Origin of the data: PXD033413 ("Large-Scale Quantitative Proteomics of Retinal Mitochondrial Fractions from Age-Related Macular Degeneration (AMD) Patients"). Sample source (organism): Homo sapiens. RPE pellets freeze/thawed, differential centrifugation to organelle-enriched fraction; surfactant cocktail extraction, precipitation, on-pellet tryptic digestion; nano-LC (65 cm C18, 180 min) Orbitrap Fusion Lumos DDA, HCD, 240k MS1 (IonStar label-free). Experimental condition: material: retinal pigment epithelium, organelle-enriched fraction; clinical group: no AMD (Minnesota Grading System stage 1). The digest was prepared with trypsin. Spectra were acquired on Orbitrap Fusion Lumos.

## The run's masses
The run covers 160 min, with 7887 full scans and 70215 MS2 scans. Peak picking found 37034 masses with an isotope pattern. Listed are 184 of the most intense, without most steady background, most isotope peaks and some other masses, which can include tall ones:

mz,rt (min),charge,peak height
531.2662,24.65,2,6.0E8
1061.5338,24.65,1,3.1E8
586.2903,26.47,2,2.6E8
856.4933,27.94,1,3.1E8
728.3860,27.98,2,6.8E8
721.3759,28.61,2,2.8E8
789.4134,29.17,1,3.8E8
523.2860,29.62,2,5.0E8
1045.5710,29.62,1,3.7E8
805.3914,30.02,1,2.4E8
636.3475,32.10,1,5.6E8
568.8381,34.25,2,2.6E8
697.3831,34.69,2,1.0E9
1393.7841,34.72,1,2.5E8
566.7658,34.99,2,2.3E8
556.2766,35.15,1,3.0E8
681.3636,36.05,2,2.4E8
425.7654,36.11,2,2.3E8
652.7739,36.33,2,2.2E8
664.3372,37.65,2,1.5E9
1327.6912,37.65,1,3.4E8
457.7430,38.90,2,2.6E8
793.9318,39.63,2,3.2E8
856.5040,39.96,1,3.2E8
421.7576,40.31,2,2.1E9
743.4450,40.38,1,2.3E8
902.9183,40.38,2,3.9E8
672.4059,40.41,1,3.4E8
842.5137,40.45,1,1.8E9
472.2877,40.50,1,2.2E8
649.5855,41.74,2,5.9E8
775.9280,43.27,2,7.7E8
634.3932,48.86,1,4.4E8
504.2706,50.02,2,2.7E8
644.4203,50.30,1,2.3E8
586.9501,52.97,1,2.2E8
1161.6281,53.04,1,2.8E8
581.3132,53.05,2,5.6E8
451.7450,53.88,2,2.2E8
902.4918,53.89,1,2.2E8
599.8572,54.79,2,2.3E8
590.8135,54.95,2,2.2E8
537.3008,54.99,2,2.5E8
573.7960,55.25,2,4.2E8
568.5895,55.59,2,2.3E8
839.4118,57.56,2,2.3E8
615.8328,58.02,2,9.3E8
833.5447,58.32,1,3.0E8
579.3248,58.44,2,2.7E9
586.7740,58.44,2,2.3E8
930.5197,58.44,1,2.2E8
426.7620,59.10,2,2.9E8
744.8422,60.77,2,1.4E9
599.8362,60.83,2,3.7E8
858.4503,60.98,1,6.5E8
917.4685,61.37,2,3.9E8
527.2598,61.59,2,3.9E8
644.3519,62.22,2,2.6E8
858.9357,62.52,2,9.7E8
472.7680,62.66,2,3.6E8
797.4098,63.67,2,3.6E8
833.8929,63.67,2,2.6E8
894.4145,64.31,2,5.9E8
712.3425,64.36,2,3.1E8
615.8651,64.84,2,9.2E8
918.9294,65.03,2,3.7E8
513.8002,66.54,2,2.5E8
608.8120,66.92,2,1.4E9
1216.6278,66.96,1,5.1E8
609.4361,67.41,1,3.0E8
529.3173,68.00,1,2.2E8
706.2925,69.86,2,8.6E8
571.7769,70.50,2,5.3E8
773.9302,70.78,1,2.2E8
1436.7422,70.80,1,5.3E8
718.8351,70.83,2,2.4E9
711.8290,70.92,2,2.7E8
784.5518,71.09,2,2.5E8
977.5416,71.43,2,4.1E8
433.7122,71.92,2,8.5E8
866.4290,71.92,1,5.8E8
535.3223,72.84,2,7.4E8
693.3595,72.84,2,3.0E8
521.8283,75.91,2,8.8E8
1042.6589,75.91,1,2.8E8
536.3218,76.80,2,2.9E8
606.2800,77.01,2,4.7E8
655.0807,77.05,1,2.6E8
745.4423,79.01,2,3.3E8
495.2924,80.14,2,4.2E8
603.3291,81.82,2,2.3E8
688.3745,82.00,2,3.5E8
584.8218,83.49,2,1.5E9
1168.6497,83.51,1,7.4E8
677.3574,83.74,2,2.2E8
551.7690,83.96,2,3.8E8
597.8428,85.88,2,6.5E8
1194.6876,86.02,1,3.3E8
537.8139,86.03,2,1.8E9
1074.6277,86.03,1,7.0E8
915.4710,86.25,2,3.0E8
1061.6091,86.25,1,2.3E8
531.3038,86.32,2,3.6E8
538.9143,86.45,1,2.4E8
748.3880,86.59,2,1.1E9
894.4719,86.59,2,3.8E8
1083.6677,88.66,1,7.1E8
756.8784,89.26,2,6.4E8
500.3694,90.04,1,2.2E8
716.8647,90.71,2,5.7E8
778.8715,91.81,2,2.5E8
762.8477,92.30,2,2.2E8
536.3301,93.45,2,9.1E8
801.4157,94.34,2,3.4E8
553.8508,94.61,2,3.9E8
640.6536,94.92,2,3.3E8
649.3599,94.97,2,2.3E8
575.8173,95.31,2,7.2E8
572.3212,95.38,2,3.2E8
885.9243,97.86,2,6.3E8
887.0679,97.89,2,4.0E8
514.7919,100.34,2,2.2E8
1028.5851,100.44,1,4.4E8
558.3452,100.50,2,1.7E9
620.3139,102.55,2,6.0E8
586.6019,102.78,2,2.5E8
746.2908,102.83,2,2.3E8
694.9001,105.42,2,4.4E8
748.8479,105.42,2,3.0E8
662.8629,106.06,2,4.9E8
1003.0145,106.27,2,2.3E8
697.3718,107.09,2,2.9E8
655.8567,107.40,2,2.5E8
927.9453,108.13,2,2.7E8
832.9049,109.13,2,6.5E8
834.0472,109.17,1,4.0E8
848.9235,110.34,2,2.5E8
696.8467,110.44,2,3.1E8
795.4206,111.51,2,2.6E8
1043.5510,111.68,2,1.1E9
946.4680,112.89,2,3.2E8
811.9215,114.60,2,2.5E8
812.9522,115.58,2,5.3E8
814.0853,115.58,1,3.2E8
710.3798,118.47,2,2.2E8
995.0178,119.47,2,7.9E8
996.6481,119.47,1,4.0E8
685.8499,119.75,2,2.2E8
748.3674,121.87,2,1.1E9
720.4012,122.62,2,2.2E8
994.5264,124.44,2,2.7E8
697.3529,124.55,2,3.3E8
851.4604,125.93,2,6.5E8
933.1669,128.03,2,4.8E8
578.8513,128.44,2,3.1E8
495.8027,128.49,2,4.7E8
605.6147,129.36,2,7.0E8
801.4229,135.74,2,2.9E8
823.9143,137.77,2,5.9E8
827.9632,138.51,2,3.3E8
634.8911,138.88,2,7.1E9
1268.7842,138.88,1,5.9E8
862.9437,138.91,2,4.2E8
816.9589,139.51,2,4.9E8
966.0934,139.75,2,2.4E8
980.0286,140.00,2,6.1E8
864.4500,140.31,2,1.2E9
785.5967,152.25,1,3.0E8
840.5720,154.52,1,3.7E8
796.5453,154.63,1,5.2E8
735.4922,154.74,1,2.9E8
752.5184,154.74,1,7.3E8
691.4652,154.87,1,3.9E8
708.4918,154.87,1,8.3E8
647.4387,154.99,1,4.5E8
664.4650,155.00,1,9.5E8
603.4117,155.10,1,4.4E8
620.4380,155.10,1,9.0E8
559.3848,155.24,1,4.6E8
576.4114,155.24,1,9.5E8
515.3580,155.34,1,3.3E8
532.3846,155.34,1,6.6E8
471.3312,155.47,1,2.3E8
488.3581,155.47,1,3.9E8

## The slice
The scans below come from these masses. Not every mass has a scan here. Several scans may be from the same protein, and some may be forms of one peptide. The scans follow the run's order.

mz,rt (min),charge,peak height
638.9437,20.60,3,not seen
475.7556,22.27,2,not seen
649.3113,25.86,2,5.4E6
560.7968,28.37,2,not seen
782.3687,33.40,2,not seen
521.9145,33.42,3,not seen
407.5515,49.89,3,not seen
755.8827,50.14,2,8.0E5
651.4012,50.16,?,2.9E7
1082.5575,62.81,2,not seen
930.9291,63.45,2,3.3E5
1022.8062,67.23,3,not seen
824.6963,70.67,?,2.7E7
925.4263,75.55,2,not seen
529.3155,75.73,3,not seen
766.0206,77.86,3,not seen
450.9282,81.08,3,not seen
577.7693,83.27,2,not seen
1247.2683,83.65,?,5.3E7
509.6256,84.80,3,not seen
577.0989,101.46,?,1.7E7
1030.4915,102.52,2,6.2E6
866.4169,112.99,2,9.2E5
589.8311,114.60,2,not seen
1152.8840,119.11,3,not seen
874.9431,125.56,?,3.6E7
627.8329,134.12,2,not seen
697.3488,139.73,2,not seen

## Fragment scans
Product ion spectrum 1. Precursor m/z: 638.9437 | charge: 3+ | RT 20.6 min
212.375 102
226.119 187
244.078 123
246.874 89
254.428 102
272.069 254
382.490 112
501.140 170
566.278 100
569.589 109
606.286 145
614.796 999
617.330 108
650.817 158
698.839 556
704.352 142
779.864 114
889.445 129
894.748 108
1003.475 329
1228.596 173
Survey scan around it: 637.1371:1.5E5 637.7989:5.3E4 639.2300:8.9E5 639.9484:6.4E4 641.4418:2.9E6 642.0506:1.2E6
Match: EC[Carbamidomethyl]DNPAPQNGGASC[Carbamidomethyl]PGRK, 0.90
Protein: Complement component C8 alpha chain (C8A, P07357)
Annotation:
212.375 102 n/a
226.119 187 int. PQ
244.078 123 n/a
246.874 89 n/a
254.428 102 n/a
272.069 254 b2-H2O
382.490 112 n/a
501.140 170 b4-H2O
566.278 100 y11 2+
569.589 109 n/a
606.286 145 y12-NH3 2+
614.796 999 y12 2+
617.330 108 y5
650.817 158 n/a
698.839 556 y14 2+
704.352 142 y6
779.864 114 n/a
889.445 129 y9
894.748 108 n/a
1003.475 329 y10
1228.596 173 y12

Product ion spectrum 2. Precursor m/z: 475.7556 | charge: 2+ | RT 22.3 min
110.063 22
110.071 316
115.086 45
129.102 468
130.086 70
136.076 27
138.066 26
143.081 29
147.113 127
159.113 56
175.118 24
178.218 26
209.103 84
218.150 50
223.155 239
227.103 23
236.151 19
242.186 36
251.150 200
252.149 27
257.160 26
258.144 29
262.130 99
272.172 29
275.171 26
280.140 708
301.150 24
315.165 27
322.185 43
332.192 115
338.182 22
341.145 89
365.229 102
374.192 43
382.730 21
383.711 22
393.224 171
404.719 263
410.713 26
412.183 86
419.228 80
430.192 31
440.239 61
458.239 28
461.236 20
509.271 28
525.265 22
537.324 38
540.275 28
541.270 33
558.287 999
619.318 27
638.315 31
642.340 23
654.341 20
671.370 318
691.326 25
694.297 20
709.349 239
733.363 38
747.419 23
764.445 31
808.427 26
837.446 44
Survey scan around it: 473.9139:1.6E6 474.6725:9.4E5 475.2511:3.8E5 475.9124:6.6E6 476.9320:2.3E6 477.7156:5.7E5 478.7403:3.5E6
Match: AAHIPENAK, 0.99
Protein: Retinol-binding protein 3 (RBP3, P10745)
Annotation:
110.063 22 n/a
110.071 316 imm(H)
115.086 45 a2
129.102 468 y1-H2O
130.086 70 y1-NH3
136.076 27 n/a
138.066 26 n/a
143.081 29 b2
147.113 127 y1
159.113 56 n/a
175.118 24 n/a
178.218 26 n/a
209.103 84 int. AH
218.150 50 y2
223.155 239 int. HI-CO
227.103 23 int. PE
236.151 19 n/a
242.186 36 n/a
251.150 200 int. HI
252.149 27 n/a
257.160 26 n/a
258.144 29 n/a
262.130 99 b3-H2O
272.172 29 n/a
275.171 26 n/a
280.140 708 b3
301.150 24 n/a
315.165 27 y3-NH3
322.185 43 int. AHI
332.192 115 y3
338.182 22 n/a
341.145 89 int. PEN
365.229 102 a4
374.192 43 n/a
382.730 21 n/a
383.711 22 n/a
393.224 171 b4
404.719 263 y7 2+
410.713 26 n/a
412.183 86 int. PENA
419.228 80 n/a
430.192 31 n/a
440.239 61 y8 2+
458.239 28 n/a
461.236 20 y4
509.271 28 n/a
525.265 22 n/a
537.324 38 n/a
540.275 28 y5-H2O
541.270 33 n/a
558.287 999 y5
619.318 27 b6
638.315 31 n/a
642.340 23 n/a
654.341 20 y6-NH3
671.370 318 y6
691.326 25 n/a
694.297 20 n/a
709.349 239 n/a
733.363 38 b7
747.419 23 n/a
764.445 31 n/a
808.427 26 y7
837.446 44 n/a

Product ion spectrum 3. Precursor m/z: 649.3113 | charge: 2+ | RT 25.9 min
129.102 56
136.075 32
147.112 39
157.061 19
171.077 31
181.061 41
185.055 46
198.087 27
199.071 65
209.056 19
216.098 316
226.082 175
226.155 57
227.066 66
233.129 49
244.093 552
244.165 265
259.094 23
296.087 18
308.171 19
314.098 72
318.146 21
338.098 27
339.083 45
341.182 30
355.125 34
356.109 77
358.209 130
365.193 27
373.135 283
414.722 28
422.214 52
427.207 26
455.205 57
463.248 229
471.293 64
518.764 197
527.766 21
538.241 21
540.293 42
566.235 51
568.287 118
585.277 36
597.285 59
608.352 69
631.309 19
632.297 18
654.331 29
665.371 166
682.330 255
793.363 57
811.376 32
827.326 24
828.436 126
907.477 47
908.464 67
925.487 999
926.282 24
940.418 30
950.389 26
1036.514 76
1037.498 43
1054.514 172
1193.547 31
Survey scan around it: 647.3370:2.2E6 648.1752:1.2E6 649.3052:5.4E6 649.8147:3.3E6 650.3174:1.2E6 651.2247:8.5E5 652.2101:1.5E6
Match: NEEPYGHLNPK, 0.99
Protein: Phosphatidylinositol 4-kinase type 2-alpha (PI4K2A, Q9BTU6)
Annotation:
129.102 56 y1-H2O
136.075 32 imm(Y)
147.112 39 y1
157.061 19 n/a
171.077 31 n/a
181.061 41 n/a
185.055 46 n/a
198.087 27 n/a
199.071 65 n/a
209.056 19 n/a
216.098 316 a2
226.082 175 b2-H2O
226.155 57 y2-H2O
227.066 66 b2-NH3
233.129 49 n/a
244.093 552 b2
244.165 265 y2
259.094 23 int. EE
296.087 18 n/a
308.171 19 int. GHL
314.098 72 n/a
318.146 21 int. PYG
338.098 27 n/a
339.083 45 n/a
341.182 30 y3-NH3
355.125 34 b3-H2O
356.109 77 b3-NH3
358.209 130 y3
365.193 27 int. HLN
373.135 283 b3
414.722 28 y7 2+
422.214 52 int. GHLN
427.207 26 n/a
455.205 57 int. PYGH
463.248 229 y8 2+
471.293 64 y4
518.764 197 y9-H2O 2+
527.766 21 y9 2+
538.241 21 n/a
540.293 42 n/a
566.235 51 n/a
568.287 118 int. PYGHL
585.277 36 n/a
597.285 59 n/a
608.352 69 y5
631.309 19 n/a
632.297 18 n/a
654.331 29 n/a
665.371 166 y6
682.330 255 int. PYGHLN
793.363 57 n/a
811.376 32 n/a
827.326 24 b7
828.436 126 y7
907.477 47 n/a
908.464 67 y8-NH3
925.487 999 y8
926.282 24 n/a
940.418 30 b8
950.389 26 n/a
1036.514 76 y9-H2O
1037.498 43 y9-NH3
1054.514 172 n/a
1193.547 31 n/a

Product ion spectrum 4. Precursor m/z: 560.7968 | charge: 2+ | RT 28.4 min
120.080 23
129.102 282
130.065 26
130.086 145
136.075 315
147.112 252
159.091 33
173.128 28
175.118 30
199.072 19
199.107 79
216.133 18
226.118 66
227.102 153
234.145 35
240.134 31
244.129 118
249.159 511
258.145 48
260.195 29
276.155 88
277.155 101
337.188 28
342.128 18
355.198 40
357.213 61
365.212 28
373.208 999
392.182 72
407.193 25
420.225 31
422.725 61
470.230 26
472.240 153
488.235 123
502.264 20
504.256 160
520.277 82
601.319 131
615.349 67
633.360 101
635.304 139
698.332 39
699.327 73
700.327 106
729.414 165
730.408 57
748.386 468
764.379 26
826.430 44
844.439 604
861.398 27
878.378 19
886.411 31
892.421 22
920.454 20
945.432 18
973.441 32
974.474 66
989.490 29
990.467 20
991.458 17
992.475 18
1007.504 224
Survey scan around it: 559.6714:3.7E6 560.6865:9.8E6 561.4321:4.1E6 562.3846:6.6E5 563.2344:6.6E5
Match: LYDKIDPEK, 0.99
Protein: Acyl carrier protein, mitochondrial (NDUFAB1, O14561)
Annotation:
120.080 23 n/a
129.102 282 y1-H2O
130.065 26 n/a
130.086 145 y1-NH3
136.075 315 imm(Y)
147.112 252 y1
159.091 33 n/a
173.128 28 n/a
175.118 30 n/a
199.072 19 n/a
199.107 79 int. PE-CO
216.133 18 int. DK-CO
226.118 66 n/a
227.102 153 int. PE
234.145 35 n/a
240.134 31 n/a
244.129 118 int. DK
249.159 511 a2
258.145 48 y2-H2O
260.195 29 n/a
276.155 88 y2
277.155 101 b2
337.188 28 n/a
342.128 18 int. DPE
355.198 40 y3-H2O
357.213 61 int. DKI
365.212 28 y6 2+
373.208 999 y3
392.182 72 b3
407.193 25 int. YDK
420.225 31 n/a
422.725 61 y7 2+
470.230 26 n/a
472.240 153 int. DKID
488.235 123 y4
502.264 20 b4-H2O
504.256 160 y8 2+
520.277 82 b4
601.319 131 y5
615.349 67 b5-H2O
633.360 101 b5
635.304 139 n/a
698.332 39 n/a
699.327 73 n/a
700.327 106 n/a
729.414 165 y6
730.408 57 n/a
748.386 468 b6
764.379 26 n/a
826.430 44 y7-H2O
844.439 604 y7
861.398 27 n/a
878.378 19 n/a
886.411 31 n/a
892.421 22 n/a
920.454 20 n/a
945.432 18 n/a
973.441 32 n/a
974.474 66 b8
989.490 29 y8-H2O
990.467 20 n/a
991.458 17 n/a
992.475 18 n/a
1007.504 224 y8

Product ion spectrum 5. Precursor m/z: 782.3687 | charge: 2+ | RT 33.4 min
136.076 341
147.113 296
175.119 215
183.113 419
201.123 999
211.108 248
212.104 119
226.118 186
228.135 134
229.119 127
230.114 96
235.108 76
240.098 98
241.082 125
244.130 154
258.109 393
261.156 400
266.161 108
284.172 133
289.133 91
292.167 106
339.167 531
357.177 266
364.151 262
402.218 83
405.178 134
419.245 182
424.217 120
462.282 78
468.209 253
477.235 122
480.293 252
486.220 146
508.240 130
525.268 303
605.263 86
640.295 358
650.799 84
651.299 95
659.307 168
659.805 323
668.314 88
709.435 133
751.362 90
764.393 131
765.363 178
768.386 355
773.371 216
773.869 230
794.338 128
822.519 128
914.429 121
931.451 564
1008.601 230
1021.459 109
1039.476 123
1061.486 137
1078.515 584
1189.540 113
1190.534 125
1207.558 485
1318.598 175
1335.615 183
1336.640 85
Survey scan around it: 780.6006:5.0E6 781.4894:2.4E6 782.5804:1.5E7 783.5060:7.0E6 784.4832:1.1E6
Match: EVQEFYKDTYNK, 0.99
Protein: CD9 antigen (CD9, P21926)
Annotation:
136.076 341 imm(Y)
147.113 296 y1
175.119 215 n/a
183.113 419 n/a
201.123 999 a2
211.108 248 b2-H2O
212.104 119 n/a
226.118 186 n/a
228.135 134 int. VQ
229.119 127 b2
230.114 96 int. QE-CO
235.108 76 n/a
240.098 98 int. QE-H2O
241.082 125 n/a
244.130 154 y2-NH3
258.109 393 int. QE
261.156 400 y2
266.161 108 n/a
284.172 133 n/a
289.133 91 n/a
292.167 106 int. YK
339.167 531 b3-H2O
357.177 266 b3
364.151 262 n/a
402.218 83 n/a
405.178 134 int. QEF
419.245 182 n/a
424.217 120 y3
462.282 78 n/a
468.209 253 b4-H2O
477.235 122 n/a
480.293 252 n/a
486.220 146 b4
508.240 130 y4-NH3
525.268 303 y4
605.263 86 n/a
640.295 358 y5
650.799 84 n/a
651.299 95 n/a
659.307 168 y10-H2O 2+
659.805 323 y10-NH3 2+
668.314 88 y10 2+
709.435 133 n/a
751.362 90 y6-NH3
764.393 131 n/a
765.363 178 n/a
768.386 355 y6
773.371 216 p-H2O 2+
773.869 230 p-H2O 2+ isotope
794.338 128 n/a
822.519 128 n/a
914.429 121 y7-NH3
931.451 564 y7
1008.601 230 n/a
1021.459 109 b8-H2O
1039.476 123 b8
1061.486 137 y8-NH3
1078.515 584 y8
1189.540 113 y9-H2O
1190.534 125 y9-NH3
1207.558 485 y9
1318.598 175 y10-NH3
1335.615 183 y10
1336.640 85 n/a

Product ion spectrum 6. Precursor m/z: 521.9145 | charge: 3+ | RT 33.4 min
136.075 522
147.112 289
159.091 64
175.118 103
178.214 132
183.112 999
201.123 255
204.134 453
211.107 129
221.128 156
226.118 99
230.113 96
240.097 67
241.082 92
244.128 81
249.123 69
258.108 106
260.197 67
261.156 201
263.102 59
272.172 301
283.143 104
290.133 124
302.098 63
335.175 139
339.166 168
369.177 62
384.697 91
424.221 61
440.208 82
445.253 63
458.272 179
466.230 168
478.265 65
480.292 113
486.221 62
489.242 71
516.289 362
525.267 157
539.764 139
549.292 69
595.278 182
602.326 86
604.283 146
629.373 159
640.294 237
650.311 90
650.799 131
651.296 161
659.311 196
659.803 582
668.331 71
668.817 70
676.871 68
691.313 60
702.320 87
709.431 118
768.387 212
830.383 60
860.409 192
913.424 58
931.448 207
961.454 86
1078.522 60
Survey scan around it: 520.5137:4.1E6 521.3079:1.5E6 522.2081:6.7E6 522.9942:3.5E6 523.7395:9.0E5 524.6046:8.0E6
The same neutral mass as scan 5, in a different charge state and at about the same time. The peaks in common include scan 5's y1, y2, y3, y4, y5, y6, y7 and y8.
Match: EVQEFYKDTYNK, 0.98
Protein: CD9 antigen (CD9, P21926)
Annotation:
136.075 522 imm(Y)
147.112 289 y1
159.091 64 n/a
175.118 103 n/a
178.214 132 n/a
183.112 999 n/a
201.123 255 a2
204.134 453 n/a
211.107 129 b2-H2O
221.128 156 n/a
226.118 99 n/a
230.113 96 int. QE-CO
240.097 67 int. QE-H2O
241.082 92 n/a
244.128 81 y2-NH3
249.123 69 n/a
258.108 106 int. QE
260.197 67 n/a
261.156 201 y2
263.102 59 n/a
272.172 301 n/a
283.143 104 n/a
290.133 124 n/a
302.098 63 n/a
335.175 139 n/a
339.166 168 b3-H2O
369.177 62 n/a
384.697 91 y6 2+
424.221 61 y3
440.208 82 n/a
445.253 63 n/a
458.272 179 n/a
466.230 168 y7 2+
478.265 65 n/a
480.292 113 n/a
486.221 62 b4
489.242 71 n/a
516.289 362 n/a
525.267 157 y4
539.764 139 y8 2+
549.292 69 n/a
595.278 182 y9-H2O 2+
602.326 86 n/a
604.283 146 y9 2+
629.373 159 n/a
640.294 237 y5
650.311 90 n/a
650.799 131 n/a
651.296 161 n/a
659.311 196 y10-H2O 2+
659.803 582 y10-NH3 2+
668.331 71 n/a
668.817 70 n/a
676.871 68 n/a
691.313 60 n/a
702.320 87 n/a
709.431 118 n/a
768.387 212 y6
830.383 60 n/a
860.409 192 n/a
913.424 58 n/a
931.448 207 y7
961.454 86 n/a
1078.522 60 y8

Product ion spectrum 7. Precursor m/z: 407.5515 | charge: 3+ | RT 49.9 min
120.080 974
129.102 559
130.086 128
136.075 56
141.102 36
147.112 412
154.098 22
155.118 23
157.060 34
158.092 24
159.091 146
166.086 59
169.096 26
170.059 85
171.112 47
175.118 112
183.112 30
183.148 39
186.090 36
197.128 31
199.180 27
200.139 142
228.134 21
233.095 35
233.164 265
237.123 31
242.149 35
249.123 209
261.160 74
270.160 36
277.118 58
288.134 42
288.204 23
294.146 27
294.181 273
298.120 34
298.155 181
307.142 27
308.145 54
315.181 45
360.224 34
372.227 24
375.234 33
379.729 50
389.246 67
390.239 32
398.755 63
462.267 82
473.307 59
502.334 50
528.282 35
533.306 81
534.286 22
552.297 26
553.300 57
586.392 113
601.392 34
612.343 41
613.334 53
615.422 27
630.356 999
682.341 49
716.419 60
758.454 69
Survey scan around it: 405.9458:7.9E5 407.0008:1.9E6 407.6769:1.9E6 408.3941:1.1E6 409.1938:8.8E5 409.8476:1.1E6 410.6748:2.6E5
Match: FEWKPASSLR, 0.99
Protein: Phosphatidylserine synthase 2 (PTDSS2, Q9BVG9)
Annotation:
120.080 974 imm(F)
129.102 559 n/a
130.086 128 n/a
136.075 56 n/a
141.102 36 int. PA-CO
147.112 412 n/a
154.098 22 n/a
155.118 23 n/a
157.060 34 n/a
158.092 24 y1-NH3
159.091 146 imm(W)
166.086 59 n/a
169.096 26 int. PA
170.059 85 n/a
171.112 47 n/a
175.118 112 y1
183.112 30 n/a
183.148 39 n/a
186.090 36 n/a
197.128 31 n/a
199.180 27 n/a
200.139 142 n/a
228.134 21 n/a
233.095 35 n/a
233.164 265 n/a
237.123 31 n/a
242.149 35 n/a
249.123 209 a2
261.160 74 n/a
270.160 36 n/a
277.118 58 b2
288.134 42 n/a
288.204 23 y2
294.146 27 n/a
294.181 273 n/a
298.120 34 n/a
298.155 181 n/a
307.142 27 n/a
308.145 54 n/a
315.181 45 int. WK
360.224 34 n/a
372.227 24 n/a
375.234 33 y3
379.729 50 y7 2+
389.246 67 n/a
390.239 32 n/a
398.755 63 n/a
462.267 82 y4
473.307 59 n/a
502.334 50 n/a
528.282 35 y9-H2O 2+
533.306 81 y5
534.286 22 n/a
552.297 26 n/a
553.300 57 n/a
586.392 113 n/a
601.392 34 n/a
612.343 41 y6-H2O
613.334 53 y6-NH3
615.422 27 n/a
630.356 999 y6
682.341 49 n/a
716.419 60 n/a
758.454 69 y7

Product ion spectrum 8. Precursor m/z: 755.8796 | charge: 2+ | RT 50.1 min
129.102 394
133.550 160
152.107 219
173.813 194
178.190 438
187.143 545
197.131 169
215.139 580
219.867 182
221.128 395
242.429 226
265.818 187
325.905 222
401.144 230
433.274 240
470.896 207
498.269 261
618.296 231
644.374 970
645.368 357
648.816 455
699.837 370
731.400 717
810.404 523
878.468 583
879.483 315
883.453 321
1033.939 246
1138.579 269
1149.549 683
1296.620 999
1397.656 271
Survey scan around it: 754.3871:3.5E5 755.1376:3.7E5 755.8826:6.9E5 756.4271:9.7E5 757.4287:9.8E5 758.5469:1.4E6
Match: unidentified

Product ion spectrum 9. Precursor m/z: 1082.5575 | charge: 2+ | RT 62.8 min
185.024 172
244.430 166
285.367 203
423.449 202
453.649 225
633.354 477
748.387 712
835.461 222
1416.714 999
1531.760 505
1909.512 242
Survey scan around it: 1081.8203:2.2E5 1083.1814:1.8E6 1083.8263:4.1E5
Against scan 4, the neutral mass is about 1043.52 Da heavier. Shared peaks include that scan's b5 and b6. Moved by the same mass: scan 4's y3 to 1416.714 (y12 here), y4 to 1531.760 (y13 here).
Match: LYDKIDPEKLSVNSHFMK, 0.60; alternatively other, 0.40
Protein: Acyl carrier protein, mitochondrial (NDUFAB1, O14561), if the peptide is right
Annotation:
185.024 172 n/a
244.430 166 n/a
285.367 203 n/a
423.449 202 n/a
453.649 225 n/a
633.354 477 b5
748.387 712 b6
835.461 222 n/a
1416.714 999 y12
1531.760 505 y13
1909.512 242 n/a

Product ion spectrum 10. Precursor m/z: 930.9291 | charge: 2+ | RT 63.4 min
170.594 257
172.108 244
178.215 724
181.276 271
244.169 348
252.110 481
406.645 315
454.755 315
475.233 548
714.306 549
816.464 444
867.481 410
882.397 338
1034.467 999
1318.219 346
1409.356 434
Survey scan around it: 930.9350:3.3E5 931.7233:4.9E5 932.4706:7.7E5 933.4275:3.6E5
Match: GGHMSLMLPGYNQPAC[Carbamidomethyl]K, 0.90
Protein: WD repeat-containing protein 7 (WDR7, Q9Y4E6)
Annotation:
170.594 257 n/a
172.108 244 n/a
178.215 724 n/a
181.276 271 n/a
244.169 348 n/a
252.110 481 b3
406.645 315 n/a
454.755 315 n/a
475.233 548 y4
714.306 549 b7
816.464 444 n/a
867.481 410 n/a
882.397 338 n/a
1034.467 999 y9
1318.219 346 n/a
1409.356 434 n/a

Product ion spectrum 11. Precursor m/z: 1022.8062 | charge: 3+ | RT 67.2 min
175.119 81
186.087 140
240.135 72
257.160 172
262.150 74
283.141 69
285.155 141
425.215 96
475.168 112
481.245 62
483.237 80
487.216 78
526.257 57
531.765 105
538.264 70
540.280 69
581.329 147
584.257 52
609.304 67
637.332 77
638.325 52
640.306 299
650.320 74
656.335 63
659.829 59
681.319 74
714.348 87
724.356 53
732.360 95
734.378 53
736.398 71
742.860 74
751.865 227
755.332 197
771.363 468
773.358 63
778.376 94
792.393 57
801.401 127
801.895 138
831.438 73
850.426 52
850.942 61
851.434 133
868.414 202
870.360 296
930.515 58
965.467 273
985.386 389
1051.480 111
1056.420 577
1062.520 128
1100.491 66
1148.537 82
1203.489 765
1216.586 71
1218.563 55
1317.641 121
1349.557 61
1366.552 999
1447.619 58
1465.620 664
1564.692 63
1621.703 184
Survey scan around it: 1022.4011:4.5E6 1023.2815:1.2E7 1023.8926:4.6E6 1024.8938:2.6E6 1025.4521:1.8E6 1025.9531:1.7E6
Match: GGAVGGEKDPPPPGTQGVVYFADDDNTYSR, 0.99
Protein: Galactosylgalactosylxylosylprotein 3-beta-glucuronosyltransferase 3 (B3GAT3, O94766)
Annotation:
175.119 81 y1
186.087 140 b3
240.135 72 n/a
257.160 172 a4
262.150 74 y2
283.141 69 n/a
285.155 141 b4
425.215 96 y3
475.168 112 n/a
481.245 62 int. VYFA
483.237 80 b11 2+
487.216 78 n/a
526.257 57 y4
531.765 105 b12 2+
538.264 70 int. PPGTQG
540.280 69 int. PGTQGV
581.329 147 n/a
584.257 52 n/a
609.304 67 n/a
637.332 77 n/a
638.325 52 b8-H2O
640.306 299 y5
650.320 74 b15-H2O 2+
656.335 63 b8
659.829 59 n/a
681.319 74 n/a
714.348 87 b16-H2O 2+
724.356 53 n/a
732.360 95 n/a
734.378 53 n/a
736.398 71 n/a
742.860 74 b17-H2O 2+
751.865 227 b17 2+
755.332 197 y6
771.363 468 b9
773.358 63 n/a
778.376 94 n/a
792.393 57 b18-H2O 2+
801.401 127 b18 2+
801.895 138 b18 2+ isotope
831.438 73 n/a
850.426 52 n/a
850.942 61 n/a
851.434 133 n/a
868.414 202 b10
870.360 296 y7
930.515 58 n/a
965.467 273 b11
985.386 389 y8
1051.480 111 y19 2+
1056.420 577 y9
1062.520 128 b12
1100.491 66 n/a
1148.537 82 y21 2+
1203.489 765 y10
1216.586 71 b14
1218.563 55 n/a
1317.641 121 b15
1349.557 61 n/a
1366.552 999 y11
1447.619 58 y12-H2O
1465.620 664 y12
1564.692 63 y13
1621.703 184 y14

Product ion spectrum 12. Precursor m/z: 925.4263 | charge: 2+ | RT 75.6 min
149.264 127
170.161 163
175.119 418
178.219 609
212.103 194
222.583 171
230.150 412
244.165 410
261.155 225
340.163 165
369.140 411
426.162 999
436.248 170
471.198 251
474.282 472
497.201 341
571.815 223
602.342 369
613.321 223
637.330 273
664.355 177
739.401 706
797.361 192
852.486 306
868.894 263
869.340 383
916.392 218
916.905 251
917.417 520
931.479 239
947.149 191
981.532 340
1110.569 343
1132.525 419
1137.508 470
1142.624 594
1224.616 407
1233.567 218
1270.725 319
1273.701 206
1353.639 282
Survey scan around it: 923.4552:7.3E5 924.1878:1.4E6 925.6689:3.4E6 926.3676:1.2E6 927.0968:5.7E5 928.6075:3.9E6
Match: [Gln->pyro-Glu]-QEQGAENEELHQLWR, 0.99
Protein: Superkiller complex protein 3 (SKIC3, Q6PGP7)
Annotation:
149.264 127 n/a
170.161 163 n/a
175.119 418 y1
178.219 609 n/a
212.103 194 n/a
222.583 171 n/a
230.150 412 n/a
244.165 410 n/a
261.155 225 n/a
340.163 165 n/a
369.140 411 b3
426.162 999 b4
436.248 170 n/a
471.198 251 n/a
474.282 472 y3
497.201 341 b5
571.815 223 n/a
602.342 369 y4
613.321 223 n/a
637.330 273 n/a
664.355 177 n/a
739.401 706 y5
797.361 192 n/a
852.486 306 y6
868.894 263 n/a
869.340 383 b8
916.392 218 n/a
916.905 251 p-NH3 2+
917.417 520 n/a
931.479 239 n/a
947.149 191 n/a
981.532 340 y7
1110.569 343 y8
1132.525 419 n/a
1137.508 470 n/a
1142.624 594 n/a
1224.616 407 y9
1233.567 218 n/a
1270.725 319 n/a
1273.701 206 n/a
1353.639 282 n/a

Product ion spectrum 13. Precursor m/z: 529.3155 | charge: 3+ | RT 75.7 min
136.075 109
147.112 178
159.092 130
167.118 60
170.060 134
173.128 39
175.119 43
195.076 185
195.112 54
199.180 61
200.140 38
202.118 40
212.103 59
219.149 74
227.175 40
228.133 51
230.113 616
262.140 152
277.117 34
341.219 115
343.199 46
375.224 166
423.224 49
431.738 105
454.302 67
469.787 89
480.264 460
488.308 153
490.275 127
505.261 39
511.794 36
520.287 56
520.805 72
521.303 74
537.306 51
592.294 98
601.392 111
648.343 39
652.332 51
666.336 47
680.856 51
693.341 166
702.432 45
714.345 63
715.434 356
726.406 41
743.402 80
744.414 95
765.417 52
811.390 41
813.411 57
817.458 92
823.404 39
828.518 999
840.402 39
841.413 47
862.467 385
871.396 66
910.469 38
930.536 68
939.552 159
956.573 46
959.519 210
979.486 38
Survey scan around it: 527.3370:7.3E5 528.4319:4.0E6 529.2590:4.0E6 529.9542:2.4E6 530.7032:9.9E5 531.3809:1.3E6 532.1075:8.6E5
Match: no reliable match

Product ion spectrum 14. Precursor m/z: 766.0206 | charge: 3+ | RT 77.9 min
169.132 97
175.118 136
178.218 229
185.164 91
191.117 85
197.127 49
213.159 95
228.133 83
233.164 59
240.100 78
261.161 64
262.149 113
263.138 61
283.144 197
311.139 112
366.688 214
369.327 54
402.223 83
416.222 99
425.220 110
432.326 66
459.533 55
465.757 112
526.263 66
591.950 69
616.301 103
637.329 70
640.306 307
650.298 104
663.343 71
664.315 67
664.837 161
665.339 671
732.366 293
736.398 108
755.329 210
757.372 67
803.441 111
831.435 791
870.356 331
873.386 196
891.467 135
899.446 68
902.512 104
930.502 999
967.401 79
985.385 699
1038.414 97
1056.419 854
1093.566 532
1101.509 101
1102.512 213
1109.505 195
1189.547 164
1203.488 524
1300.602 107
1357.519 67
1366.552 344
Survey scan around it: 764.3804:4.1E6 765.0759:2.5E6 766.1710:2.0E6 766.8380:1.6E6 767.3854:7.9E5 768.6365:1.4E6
Relative to scan 11, the neutral mass is about 770.36 Da lighter. Shared peaks include scan 11's y4, y5, y6, y7, y8, y9, y10 and y11.
Match: PPPPGTQGVVYFADDDNTYSR, 0.99
Protein: Galactosylgalactosylxylosylprotein 3-beta-glucuronosyltransferase 3 (B3GAT3, O94766)
Annotation:
169.132 97 n/a
175.118 136 y1
178.218 229 n/a
185.164 91 n/a
191.117 85 n/a
197.127 49 n/a
213.159 95 n/a
228.133 83 n/a
233.164 59 n/a
240.100 78 n/a
261.161 64 n/a
262.149 113 y2
263.138 61 int. VY
283.144 197 int. YF-CO
311.139 112 int. YF
366.688 214 n/a
369.327 54 n/a
402.223 83 n/a
416.222 99 n/a
425.220 110 n/a
432.326 66 n/a
459.533 55 n/a
465.757 112 n/a
526.263 66 y4
591.950 69 n/a
616.301 103 n/a
637.329 70 n/a
640.306 307 y5
650.298 104 n/a
663.343 71 n/a
664.315 67 n/a
664.837 161 n/a
665.339 671 n/a
732.366 293 b8
736.398 108 n/a
755.329 210 y6
757.372 67 n/a
803.441 111 a9
831.435 791 b9
870.356 331 y7
873.386 196 n/a
891.467 135 n/a
899.446 68 n/a
902.512 104 a10
930.502 999 b10
967.401 79 n/a
985.385 699 y8
1038.414 97 y9-H2O
1056.419 854 y9
1093.566 532 b11
1101.509 101 n/a
1102.512 213 n/a
1109.505 195 n/a
1189.547 164 n/a
1203.488 524 y10
1300.602 107 n/a
1357.519 67 n/a
1366.552 344 y11

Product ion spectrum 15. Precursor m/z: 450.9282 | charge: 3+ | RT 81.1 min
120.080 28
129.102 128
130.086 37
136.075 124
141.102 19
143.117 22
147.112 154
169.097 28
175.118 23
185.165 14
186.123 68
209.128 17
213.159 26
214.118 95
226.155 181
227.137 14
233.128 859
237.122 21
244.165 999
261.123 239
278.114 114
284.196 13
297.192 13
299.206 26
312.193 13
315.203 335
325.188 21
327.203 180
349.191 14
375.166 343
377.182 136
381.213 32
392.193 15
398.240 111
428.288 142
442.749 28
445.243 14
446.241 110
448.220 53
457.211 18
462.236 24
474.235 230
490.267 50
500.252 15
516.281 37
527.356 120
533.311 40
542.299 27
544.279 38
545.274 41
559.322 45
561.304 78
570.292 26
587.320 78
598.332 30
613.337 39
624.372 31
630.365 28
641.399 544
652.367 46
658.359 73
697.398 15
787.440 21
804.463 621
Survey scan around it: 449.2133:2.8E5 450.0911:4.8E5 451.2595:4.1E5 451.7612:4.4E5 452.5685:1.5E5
Match: NIANSLPNVALPK, 0.95
Protein: Calcium-dependent secretion activator 2 (CADPS2, Q86UW7)
Annotation:
120.080 28 n/a
129.102 128 y1-H2O
130.086 37 y1-NH3
136.075 124 n/a
141.102 19 n/a
143.117 22 n/a
147.112 154 y1
169.097 28 n/a
175.118 23 n/a
185.165 14 n/a
186.123 68 n/a
209.128 17 n/a
213.159 26 n/a
214.118 95 n/a
226.155 181 y2-H2O
227.137 14 y2-NH3
233.128 859 n/a
237.122 21 n/a
244.165 999 y2
261.123 239 n/a
278.114 114 n/a
284.196 13 int. VAL
297.192 13 n/a
299.206 26 n/a
312.193 13 n/a
315.203 335 n/a
325.188 21 int. LPN
327.203 180 n/a
349.191 14 n/a
375.166 343 n/a
377.182 136 n/a
381.213 32 n/a
392.193 15 n/a
398.240 111 int. NVAL
428.288 142 y4
442.749 28 n/a
445.243 14 n/a
446.241 110 n/a
448.220 53 n/a
457.211 18 n/a
462.236 24 n/a
474.235 230 n/a
490.267 50 n/a
500.252 15 b5
516.281 37 n/a
527.356 120 y5
533.311 40 n/a
542.299 27 n/a
544.279 38 n/a
545.274 41 n/a
559.322 45 n/a
561.304 78 n/a
570.292 26 n/a
587.320 78 n/a
598.332 30 n/a
613.337 39 b6
624.372 31 y6-NH3
630.365 28 n/a
641.399 544 y6
652.367 46 n/a
658.359 73 n/a
697.398 15 n/a
787.440 21 n/a
804.463 621 n/a

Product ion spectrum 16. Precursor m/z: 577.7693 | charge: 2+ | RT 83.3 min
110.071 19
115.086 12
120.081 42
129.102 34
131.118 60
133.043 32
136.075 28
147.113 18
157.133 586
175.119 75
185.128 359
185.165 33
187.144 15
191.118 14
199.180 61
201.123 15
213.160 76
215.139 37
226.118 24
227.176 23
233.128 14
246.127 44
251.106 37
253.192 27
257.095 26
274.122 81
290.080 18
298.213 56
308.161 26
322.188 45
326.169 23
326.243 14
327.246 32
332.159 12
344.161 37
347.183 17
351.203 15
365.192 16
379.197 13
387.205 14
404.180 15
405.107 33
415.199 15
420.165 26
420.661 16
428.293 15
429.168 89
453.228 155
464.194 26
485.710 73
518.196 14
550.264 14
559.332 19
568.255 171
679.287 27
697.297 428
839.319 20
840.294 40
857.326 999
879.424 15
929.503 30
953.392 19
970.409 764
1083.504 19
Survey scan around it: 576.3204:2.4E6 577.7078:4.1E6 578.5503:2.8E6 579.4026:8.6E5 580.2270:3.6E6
Match: ALLC[Carbamidomethyl]EDMFR, 0.99
Protein: Fatty-acid amide hydrolase 1 (FAAH, O00519)
Annotation:
110.071 19 n/a
115.086 12 n/a
120.081 42 imm(F)
129.102 34 n/a
131.118 60 n/a
133.043 32 imm(C(cam))
136.075 28 n/a
147.113 18 n/a
157.133 586 a2
175.119 75 y1
185.128 359 b2
185.165 33 n/a
187.144 15 n/a
191.118 14 n/a
199.180 61 int. LL-CO
201.123 15 n/a
213.160 76 n/a
215.139 37 n/a
226.118 24 n/a
227.176 23 int. LL
233.128 14 n/a
246.127 44 int. LC[Carbamidomethyl]-CO
251.106 37 n/a
253.192 27 n/a
257.095 26 n/a
274.122 81 int. LC[Carbamidomethyl]
290.080 18 int. C[Carbamidomethyl]E
298.213 56 b3
308.161 26 n/a
322.188 45 y2
326.169 23 n/a
326.243 14 n/a
327.246 32 n/a
332.159 12 n/a
344.161 37 n/a
347.183 17 n/a
351.203 15 n/a
365.192 16 n/a
379.197 13 n/a
387.205 14 int. LLC[Carbamidomethyl]
404.180 15 n/a
405.107 33 int. C[Carbamidomethyl]ED
415.199 15 n/a
420.165 26 y6-H2O 2+
420.661 16 n/a
428.293 15 n/a
429.168 89 y6 2+
453.228 155 y3
464.194 26 n/a
485.710 73 y7 2+
518.196 14 n/a
550.264 14 n/a
559.332 19 n/a
568.255 171 y4
679.287 27 y5-H2O
697.297 428 y5
839.319 20 y6-H2O
840.294 40 y6-NH3
857.326 999 y6
879.424 15 n/a
929.503 30 n/a
953.392 19 y7-NH3
970.409 764 y7
1083.504 19 y8

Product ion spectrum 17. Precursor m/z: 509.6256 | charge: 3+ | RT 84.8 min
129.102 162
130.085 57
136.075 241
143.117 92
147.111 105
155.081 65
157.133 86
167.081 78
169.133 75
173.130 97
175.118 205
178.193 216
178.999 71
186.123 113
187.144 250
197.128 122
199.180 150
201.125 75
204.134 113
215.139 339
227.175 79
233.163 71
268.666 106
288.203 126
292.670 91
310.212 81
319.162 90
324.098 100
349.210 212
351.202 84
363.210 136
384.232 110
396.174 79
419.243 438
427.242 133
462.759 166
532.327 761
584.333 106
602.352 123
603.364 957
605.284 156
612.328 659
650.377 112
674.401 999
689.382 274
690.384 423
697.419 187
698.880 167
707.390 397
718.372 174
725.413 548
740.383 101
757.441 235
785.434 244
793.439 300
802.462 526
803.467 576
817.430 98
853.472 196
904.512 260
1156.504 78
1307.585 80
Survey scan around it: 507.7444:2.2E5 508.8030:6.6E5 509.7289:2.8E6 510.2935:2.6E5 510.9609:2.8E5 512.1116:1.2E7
Match: INRPMLQAALMLR, 0.99
Protein: Bifunctional epoxide hydrolase 2 (EPHX2, P34913)
Annotation:
129.102 162 n/a
130.085 57 n/a
136.075 241 n/a
143.117 92 n/a
147.111 105 n/a
155.081 65 n/a
157.133 86 n/a
167.081 78 n/a
169.133 75 n/a
173.130 97 n/a
175.118 205 y1
178.193 216 n/a
178.999 71 n/a
186.123 113 n/a
187.144 250 n/a
197.128 122 n/a
199.180 150 n/a
201.125 75 n/a
204.134 113 n/a
215.139 339 n/a
227.175 79 n/a
233.163 71 n/a
268.666 106 n/a
288.203 126 y2
292.670 91 n/a
310.212 81 n/a
319.162 90 n/a
324.098 100 n/a
349.210 212 n/a
351.202 84 n/a
363.210 136 b6 2+
384.232 110 b3
396.174 79 n/a
419.243 438 y3
427.242 133 b7 2+
462.759 166 b8 2+
532.327 761 y4
584.333 106 a5
602.352 123 n/a
603.364 957 y5
605.284 156 n/a
612.328 659 b5
650.377 112 y11 2+
674.401 999 y6
689.382 274 n/a
690.384 423 n/a
697.419 187 a6
698.880 167 y12-NH3 2+
707.390 397 y12 2+
718.372 174 n/a
725.413 548 b6
740.383 101 n/a
757.441 235 n/a
785.434 244 y7-NH3
793.439 300 n/a
802.462 526 y7
803.467 576 n/a
817.430 98 n/a
853.472 196 b7
904.512 260 n/a
1156.504 78 n/a
1307.585 80 n/a

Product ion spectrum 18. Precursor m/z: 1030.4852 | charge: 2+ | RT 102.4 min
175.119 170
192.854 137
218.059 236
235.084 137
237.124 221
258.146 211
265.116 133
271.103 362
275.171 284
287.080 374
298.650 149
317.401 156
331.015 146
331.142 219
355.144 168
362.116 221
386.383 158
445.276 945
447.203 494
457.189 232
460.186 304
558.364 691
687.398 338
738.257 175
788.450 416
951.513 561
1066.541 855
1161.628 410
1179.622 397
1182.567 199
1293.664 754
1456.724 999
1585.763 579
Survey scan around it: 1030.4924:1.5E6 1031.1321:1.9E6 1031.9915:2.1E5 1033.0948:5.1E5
Match: GSC[Carbamidomethyl]GLEYNLDYTELGLQK, 0.99
Protein: Store-operated calcium entry-associated regulatory factor (SARAF, Q96BY9)
Annotation:
175.119 170 n/a
192.854 137 n/a
218.059 236 int. C[Carbamidomethyl]G
235.084 137 n/a
237.124 221 int. YT-CO
258.146 211 y2-NH3
265.116 133 int. YT
271.103 362 n/a
275.171 284 y2
287.080 374 b3-H2O
298.650 149 n/a
317.401 156 n/a
331.015 146 n/a
331.142 219 int. C[Carbamidomethyl]GL
355.144 168 n/a
362.116 221 b4
386.383 158 n/a
445.276 945 y4
447.203 494 n/a
457.189 232 b5-H2O
460.186 304 int. C[Carbamidomethyl]GLE
558.364 691 y5
687.398 338 y6
738.257 175 n/a
788.450 416 y7
951.513 561 y8
1066.541 855 y9
1161.628 410 n/a
1179.622 397 y10
1182.567 199 n/a
1293.664 754 y11
1456.724 999 y12
1585.763 579 y13

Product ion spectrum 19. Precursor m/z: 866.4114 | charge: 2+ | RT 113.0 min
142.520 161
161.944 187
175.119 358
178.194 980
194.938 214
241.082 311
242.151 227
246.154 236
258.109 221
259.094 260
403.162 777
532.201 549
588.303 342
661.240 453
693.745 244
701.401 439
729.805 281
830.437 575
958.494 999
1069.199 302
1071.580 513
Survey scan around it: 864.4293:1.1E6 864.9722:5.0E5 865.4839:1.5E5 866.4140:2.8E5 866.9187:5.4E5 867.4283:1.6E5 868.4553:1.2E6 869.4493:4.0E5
Match: [Gln->pyro-Glu]-QYQEEIQELNEVAR, 0.99
Protein: FGFR1 oncogene partner 2 (FGFR1OP2, Q9NVK5)
Annotation:
142.520 161 n/a
161.944 187 n/a
175.119 358 y1
178.194 980 n/a
194.938 214 n/a
241.082 311 int. EE-H2O
242.151 227 int. IQ
246.154 236 y2
258.109 221 int. QE
259.094 260 int. EE
403.162 777 b3
532.201 549 b4
588.303 342 y5
661.240 453 b5
693.745 244 n/a
701.401 439 y6
729.805 281 n/a
830.437 575 y7
958.494 999 y8
1069.199 302 n/a
1071.580 513 y9

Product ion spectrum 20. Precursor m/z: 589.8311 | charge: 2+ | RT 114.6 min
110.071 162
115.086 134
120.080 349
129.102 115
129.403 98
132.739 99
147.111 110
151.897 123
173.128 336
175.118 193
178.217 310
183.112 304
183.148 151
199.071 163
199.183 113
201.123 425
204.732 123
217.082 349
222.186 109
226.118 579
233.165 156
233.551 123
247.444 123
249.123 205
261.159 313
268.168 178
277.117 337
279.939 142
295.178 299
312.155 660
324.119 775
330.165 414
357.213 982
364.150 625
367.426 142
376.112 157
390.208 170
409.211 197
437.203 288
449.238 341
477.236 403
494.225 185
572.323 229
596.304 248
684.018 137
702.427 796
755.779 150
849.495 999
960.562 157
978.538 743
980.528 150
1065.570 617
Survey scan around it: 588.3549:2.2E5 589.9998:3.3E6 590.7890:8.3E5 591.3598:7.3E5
Match: LSEFIPAVFR, 0.99
Protein: WASH complex subunit 5 (WASHC5, Q12768)
Annotation:
110.071 162 n/a
115.086 134 n/a
120.080 349 imm(F)
129.102 115 n/a
129.403 98 n/a
132.739 99 n/a
147.111 110 n/a
151.897 123 n/a
173.128 336 a2
175.118 193 y1
178.217 310 n/a
183.112 304 b2-H2O
183.148 151 n/a
199.071 163 int. SE-H2O
199.183 113 n/a
201.123 425 b2
204.732 123 n/a
217.082 349 int. SE
222.186 109 n/a
226.118 579 n/a
233.165 156 int. FI-CO
233.551 123 n/a
247.444 123 n/a
249.123 205 int. EF-CO
261.159 313 int. FI
268.168 178 n/a
277.117 337 int. EF
279.939 142 n/a
295.178 299 y5 2+
312.155 660 b3-H2O
324.119 775 n/a
330.165 414 b3
357.213 982 n/a
364.150 625 int. SEF
367.426 142 n/a
376.112 157 n/a
390.208 170 n/a
409.211 197 n/a
437.203 288 n/a
449.238 341 a4
477.236 403 b4
494.225 185 n/a
572.323 229 y5-NH3
596.304 248 n/a
684.018 137 n/a
702.427 796 y6
755.779 150 n/a
849.495 999 y7
960.562 157 n/a
978.538 743 y8
980.528 150 n/a
1065.570 617 y9

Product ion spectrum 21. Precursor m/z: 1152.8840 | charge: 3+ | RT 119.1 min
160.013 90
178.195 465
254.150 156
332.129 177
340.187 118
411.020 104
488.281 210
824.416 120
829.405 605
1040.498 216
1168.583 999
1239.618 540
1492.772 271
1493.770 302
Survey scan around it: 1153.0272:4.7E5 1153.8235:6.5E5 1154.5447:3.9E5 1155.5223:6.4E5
Match: AIGPTETPSWPAPDAAAEDSPGVAPELPEDEAIR, 0.60; alternatively other, 0.40
Protein: Retinol-binding protein 3 (RBP3, P10745), if the peptide is right
Annotation:
160.013 90 n/a
178.195 465 n/a
254.150 156 int. PGV
332.129 177 n/a
340.187 118 int. PEL
411.020 104 n/a
488.281 210 y4
824.416 120 n/a
829.405 605 y7
1040.498 216 b10
1168.583 999 y10
1239.618 540 y11
1492.772 271 y14
1493.770 302 y14 isotope

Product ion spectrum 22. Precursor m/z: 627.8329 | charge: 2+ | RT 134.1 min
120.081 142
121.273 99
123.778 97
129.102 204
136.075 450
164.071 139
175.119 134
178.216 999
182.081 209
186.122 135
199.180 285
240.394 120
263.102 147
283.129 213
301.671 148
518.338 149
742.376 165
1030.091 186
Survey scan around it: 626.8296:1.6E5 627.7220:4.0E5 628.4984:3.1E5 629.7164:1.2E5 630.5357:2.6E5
Match: no confident match

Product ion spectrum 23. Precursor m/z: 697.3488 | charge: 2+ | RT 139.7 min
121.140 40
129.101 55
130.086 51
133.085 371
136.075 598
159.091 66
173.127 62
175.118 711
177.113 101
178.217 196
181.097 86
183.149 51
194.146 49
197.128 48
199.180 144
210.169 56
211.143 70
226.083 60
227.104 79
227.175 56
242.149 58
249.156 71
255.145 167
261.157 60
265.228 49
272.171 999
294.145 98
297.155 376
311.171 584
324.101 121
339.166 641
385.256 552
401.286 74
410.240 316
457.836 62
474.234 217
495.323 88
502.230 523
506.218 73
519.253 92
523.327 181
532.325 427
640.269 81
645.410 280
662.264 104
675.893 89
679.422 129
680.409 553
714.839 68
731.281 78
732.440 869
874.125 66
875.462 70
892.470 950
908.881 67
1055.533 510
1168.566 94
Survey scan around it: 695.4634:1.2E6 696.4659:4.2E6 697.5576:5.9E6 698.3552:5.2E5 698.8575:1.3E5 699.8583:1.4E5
Match: [Gln->pyro-Glu]-QNIYC[Carbamidomethyl]SLFLPR, 0.99
Protein: Coiled-coil domain-containing protein 127 (CCDC127, Q96BQ5)
Annotation:
121.140 40 n/a
129.101 55 n/a
130.086 51 n/a
133.085 371 n/a
136.075 598 imm(Y)
159.091 66 n/a
173.127 62 n/a
175.118 711 y1
177.113 101 n/a
178.217 196 n/a
181.097 86 n/a
183.149 51 int. LP-CO
194.146 49 n/a
197.128 48 n/a
199.180 144 n/a
210.169 56 n/a
211.143 70 int. LP
226.083 60 b2
227.104 79 n/a
227.175 56 n/a
242.149 58 n/a
249.156 71 n/a
255.145 167 y2-NH3
261.157 60 n/a
265.228 49 n/a
272.171 999 y2
294.145 98 n/a
297.155 376 n/a
311.171 584 a3
324.101 121 int. YC[Carbamidomethyl]
339.166 641 b3
385.256 552 y3
401.286 74 n/a
410.240 316 n/a
457.836 62 n/a
474.234 217 a4
495.323 88 n/a
502.230 523 b4
506.218 73 n/a
519.253 92 n/a
523.327 181 n/a
532.325 427 y4
640.269 81 n/a
645.410 280 y5
662.264 104 b5
675.893 89 n/a
679.422 129 n/a
680.409 553 n/a
714.839 68 n/a
731.281 78 b6-H2O
732.440 869 y6
874.125 66 n/a
875.462 70 n/a
892.470 950 y7
908.881 67 n/a
1055.533 510 y8
1168.566 94 n/a

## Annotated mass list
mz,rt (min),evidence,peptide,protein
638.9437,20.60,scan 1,EC[Carbamidomethyl]DNPAPQNGGASC[Carbamidomethyl]PGRK,C8A
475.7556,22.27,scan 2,AAHIPENAK,RBP3
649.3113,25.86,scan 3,NEEPYGHLNPK,PI4K2A
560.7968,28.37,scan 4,LYDKIDPEK,NDUFAB1
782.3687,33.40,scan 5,EVQEFYKDTYNK,CD9
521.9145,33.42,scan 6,EVQEFYKDTYNK,CD9
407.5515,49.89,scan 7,FEWKPASSLR,PTDSS2
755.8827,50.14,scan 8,not assigned,-
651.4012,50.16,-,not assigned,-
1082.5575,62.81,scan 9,LYDKIDPEKLSVNSHFMK (uncertain),"NDUFAB1, if the peptide is right"
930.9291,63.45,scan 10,GGHMSLMLPGYNQPAC[Carbamidomethyl]K,WDR7
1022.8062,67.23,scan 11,GGAVGGEKDPPPPGTQGVVYFADDDNTYSR,B3GAT3
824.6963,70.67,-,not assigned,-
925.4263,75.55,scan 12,[Gln->pyro-Glu]-QEQGAENEELHQLWR,SKIC3
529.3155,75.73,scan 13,not assigned,-
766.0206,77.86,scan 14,PPPPGTQGVVYFADDDNTYSR,B3GAT3
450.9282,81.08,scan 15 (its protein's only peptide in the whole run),NIANSLPNVALPK,CADPS2 (rests on one peptide)
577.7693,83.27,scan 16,ALLC[Carbamidomethyl]EDMFR,FAAH
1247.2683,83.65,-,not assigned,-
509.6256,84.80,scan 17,INRPMLQAALMLR,EPHX2
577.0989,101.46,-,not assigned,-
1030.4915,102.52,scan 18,GSC[Carbamidomethyl]GLEYNLDYTELGLQK,SARAF
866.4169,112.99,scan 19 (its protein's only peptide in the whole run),[Gln->pyro-Glu]-QYQEEIQELNEVAR,FGFR1OP2 (rests on one peptide)
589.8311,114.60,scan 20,LSEFIPAVFR,WASHC5
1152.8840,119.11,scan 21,AIGPTETPSWPAPDAAAEDSPGVAPELPEDEAIR (uncertain),"RBP3, if the peptide is right"
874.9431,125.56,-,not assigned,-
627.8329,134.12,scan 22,not assigned,-
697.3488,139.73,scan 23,[Gln->pyro-Glu]-QNIYC[Carbamidomethyl]SLFLPR,CCDC127

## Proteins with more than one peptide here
- Scans 11 and 14: 2 peptides of Galactosylgalactosylxylosylprotein 3-beta-glucuronosyltransferase 3 (B3GAT3, O94766). These scans cover residues 172-201 of its 335 residues.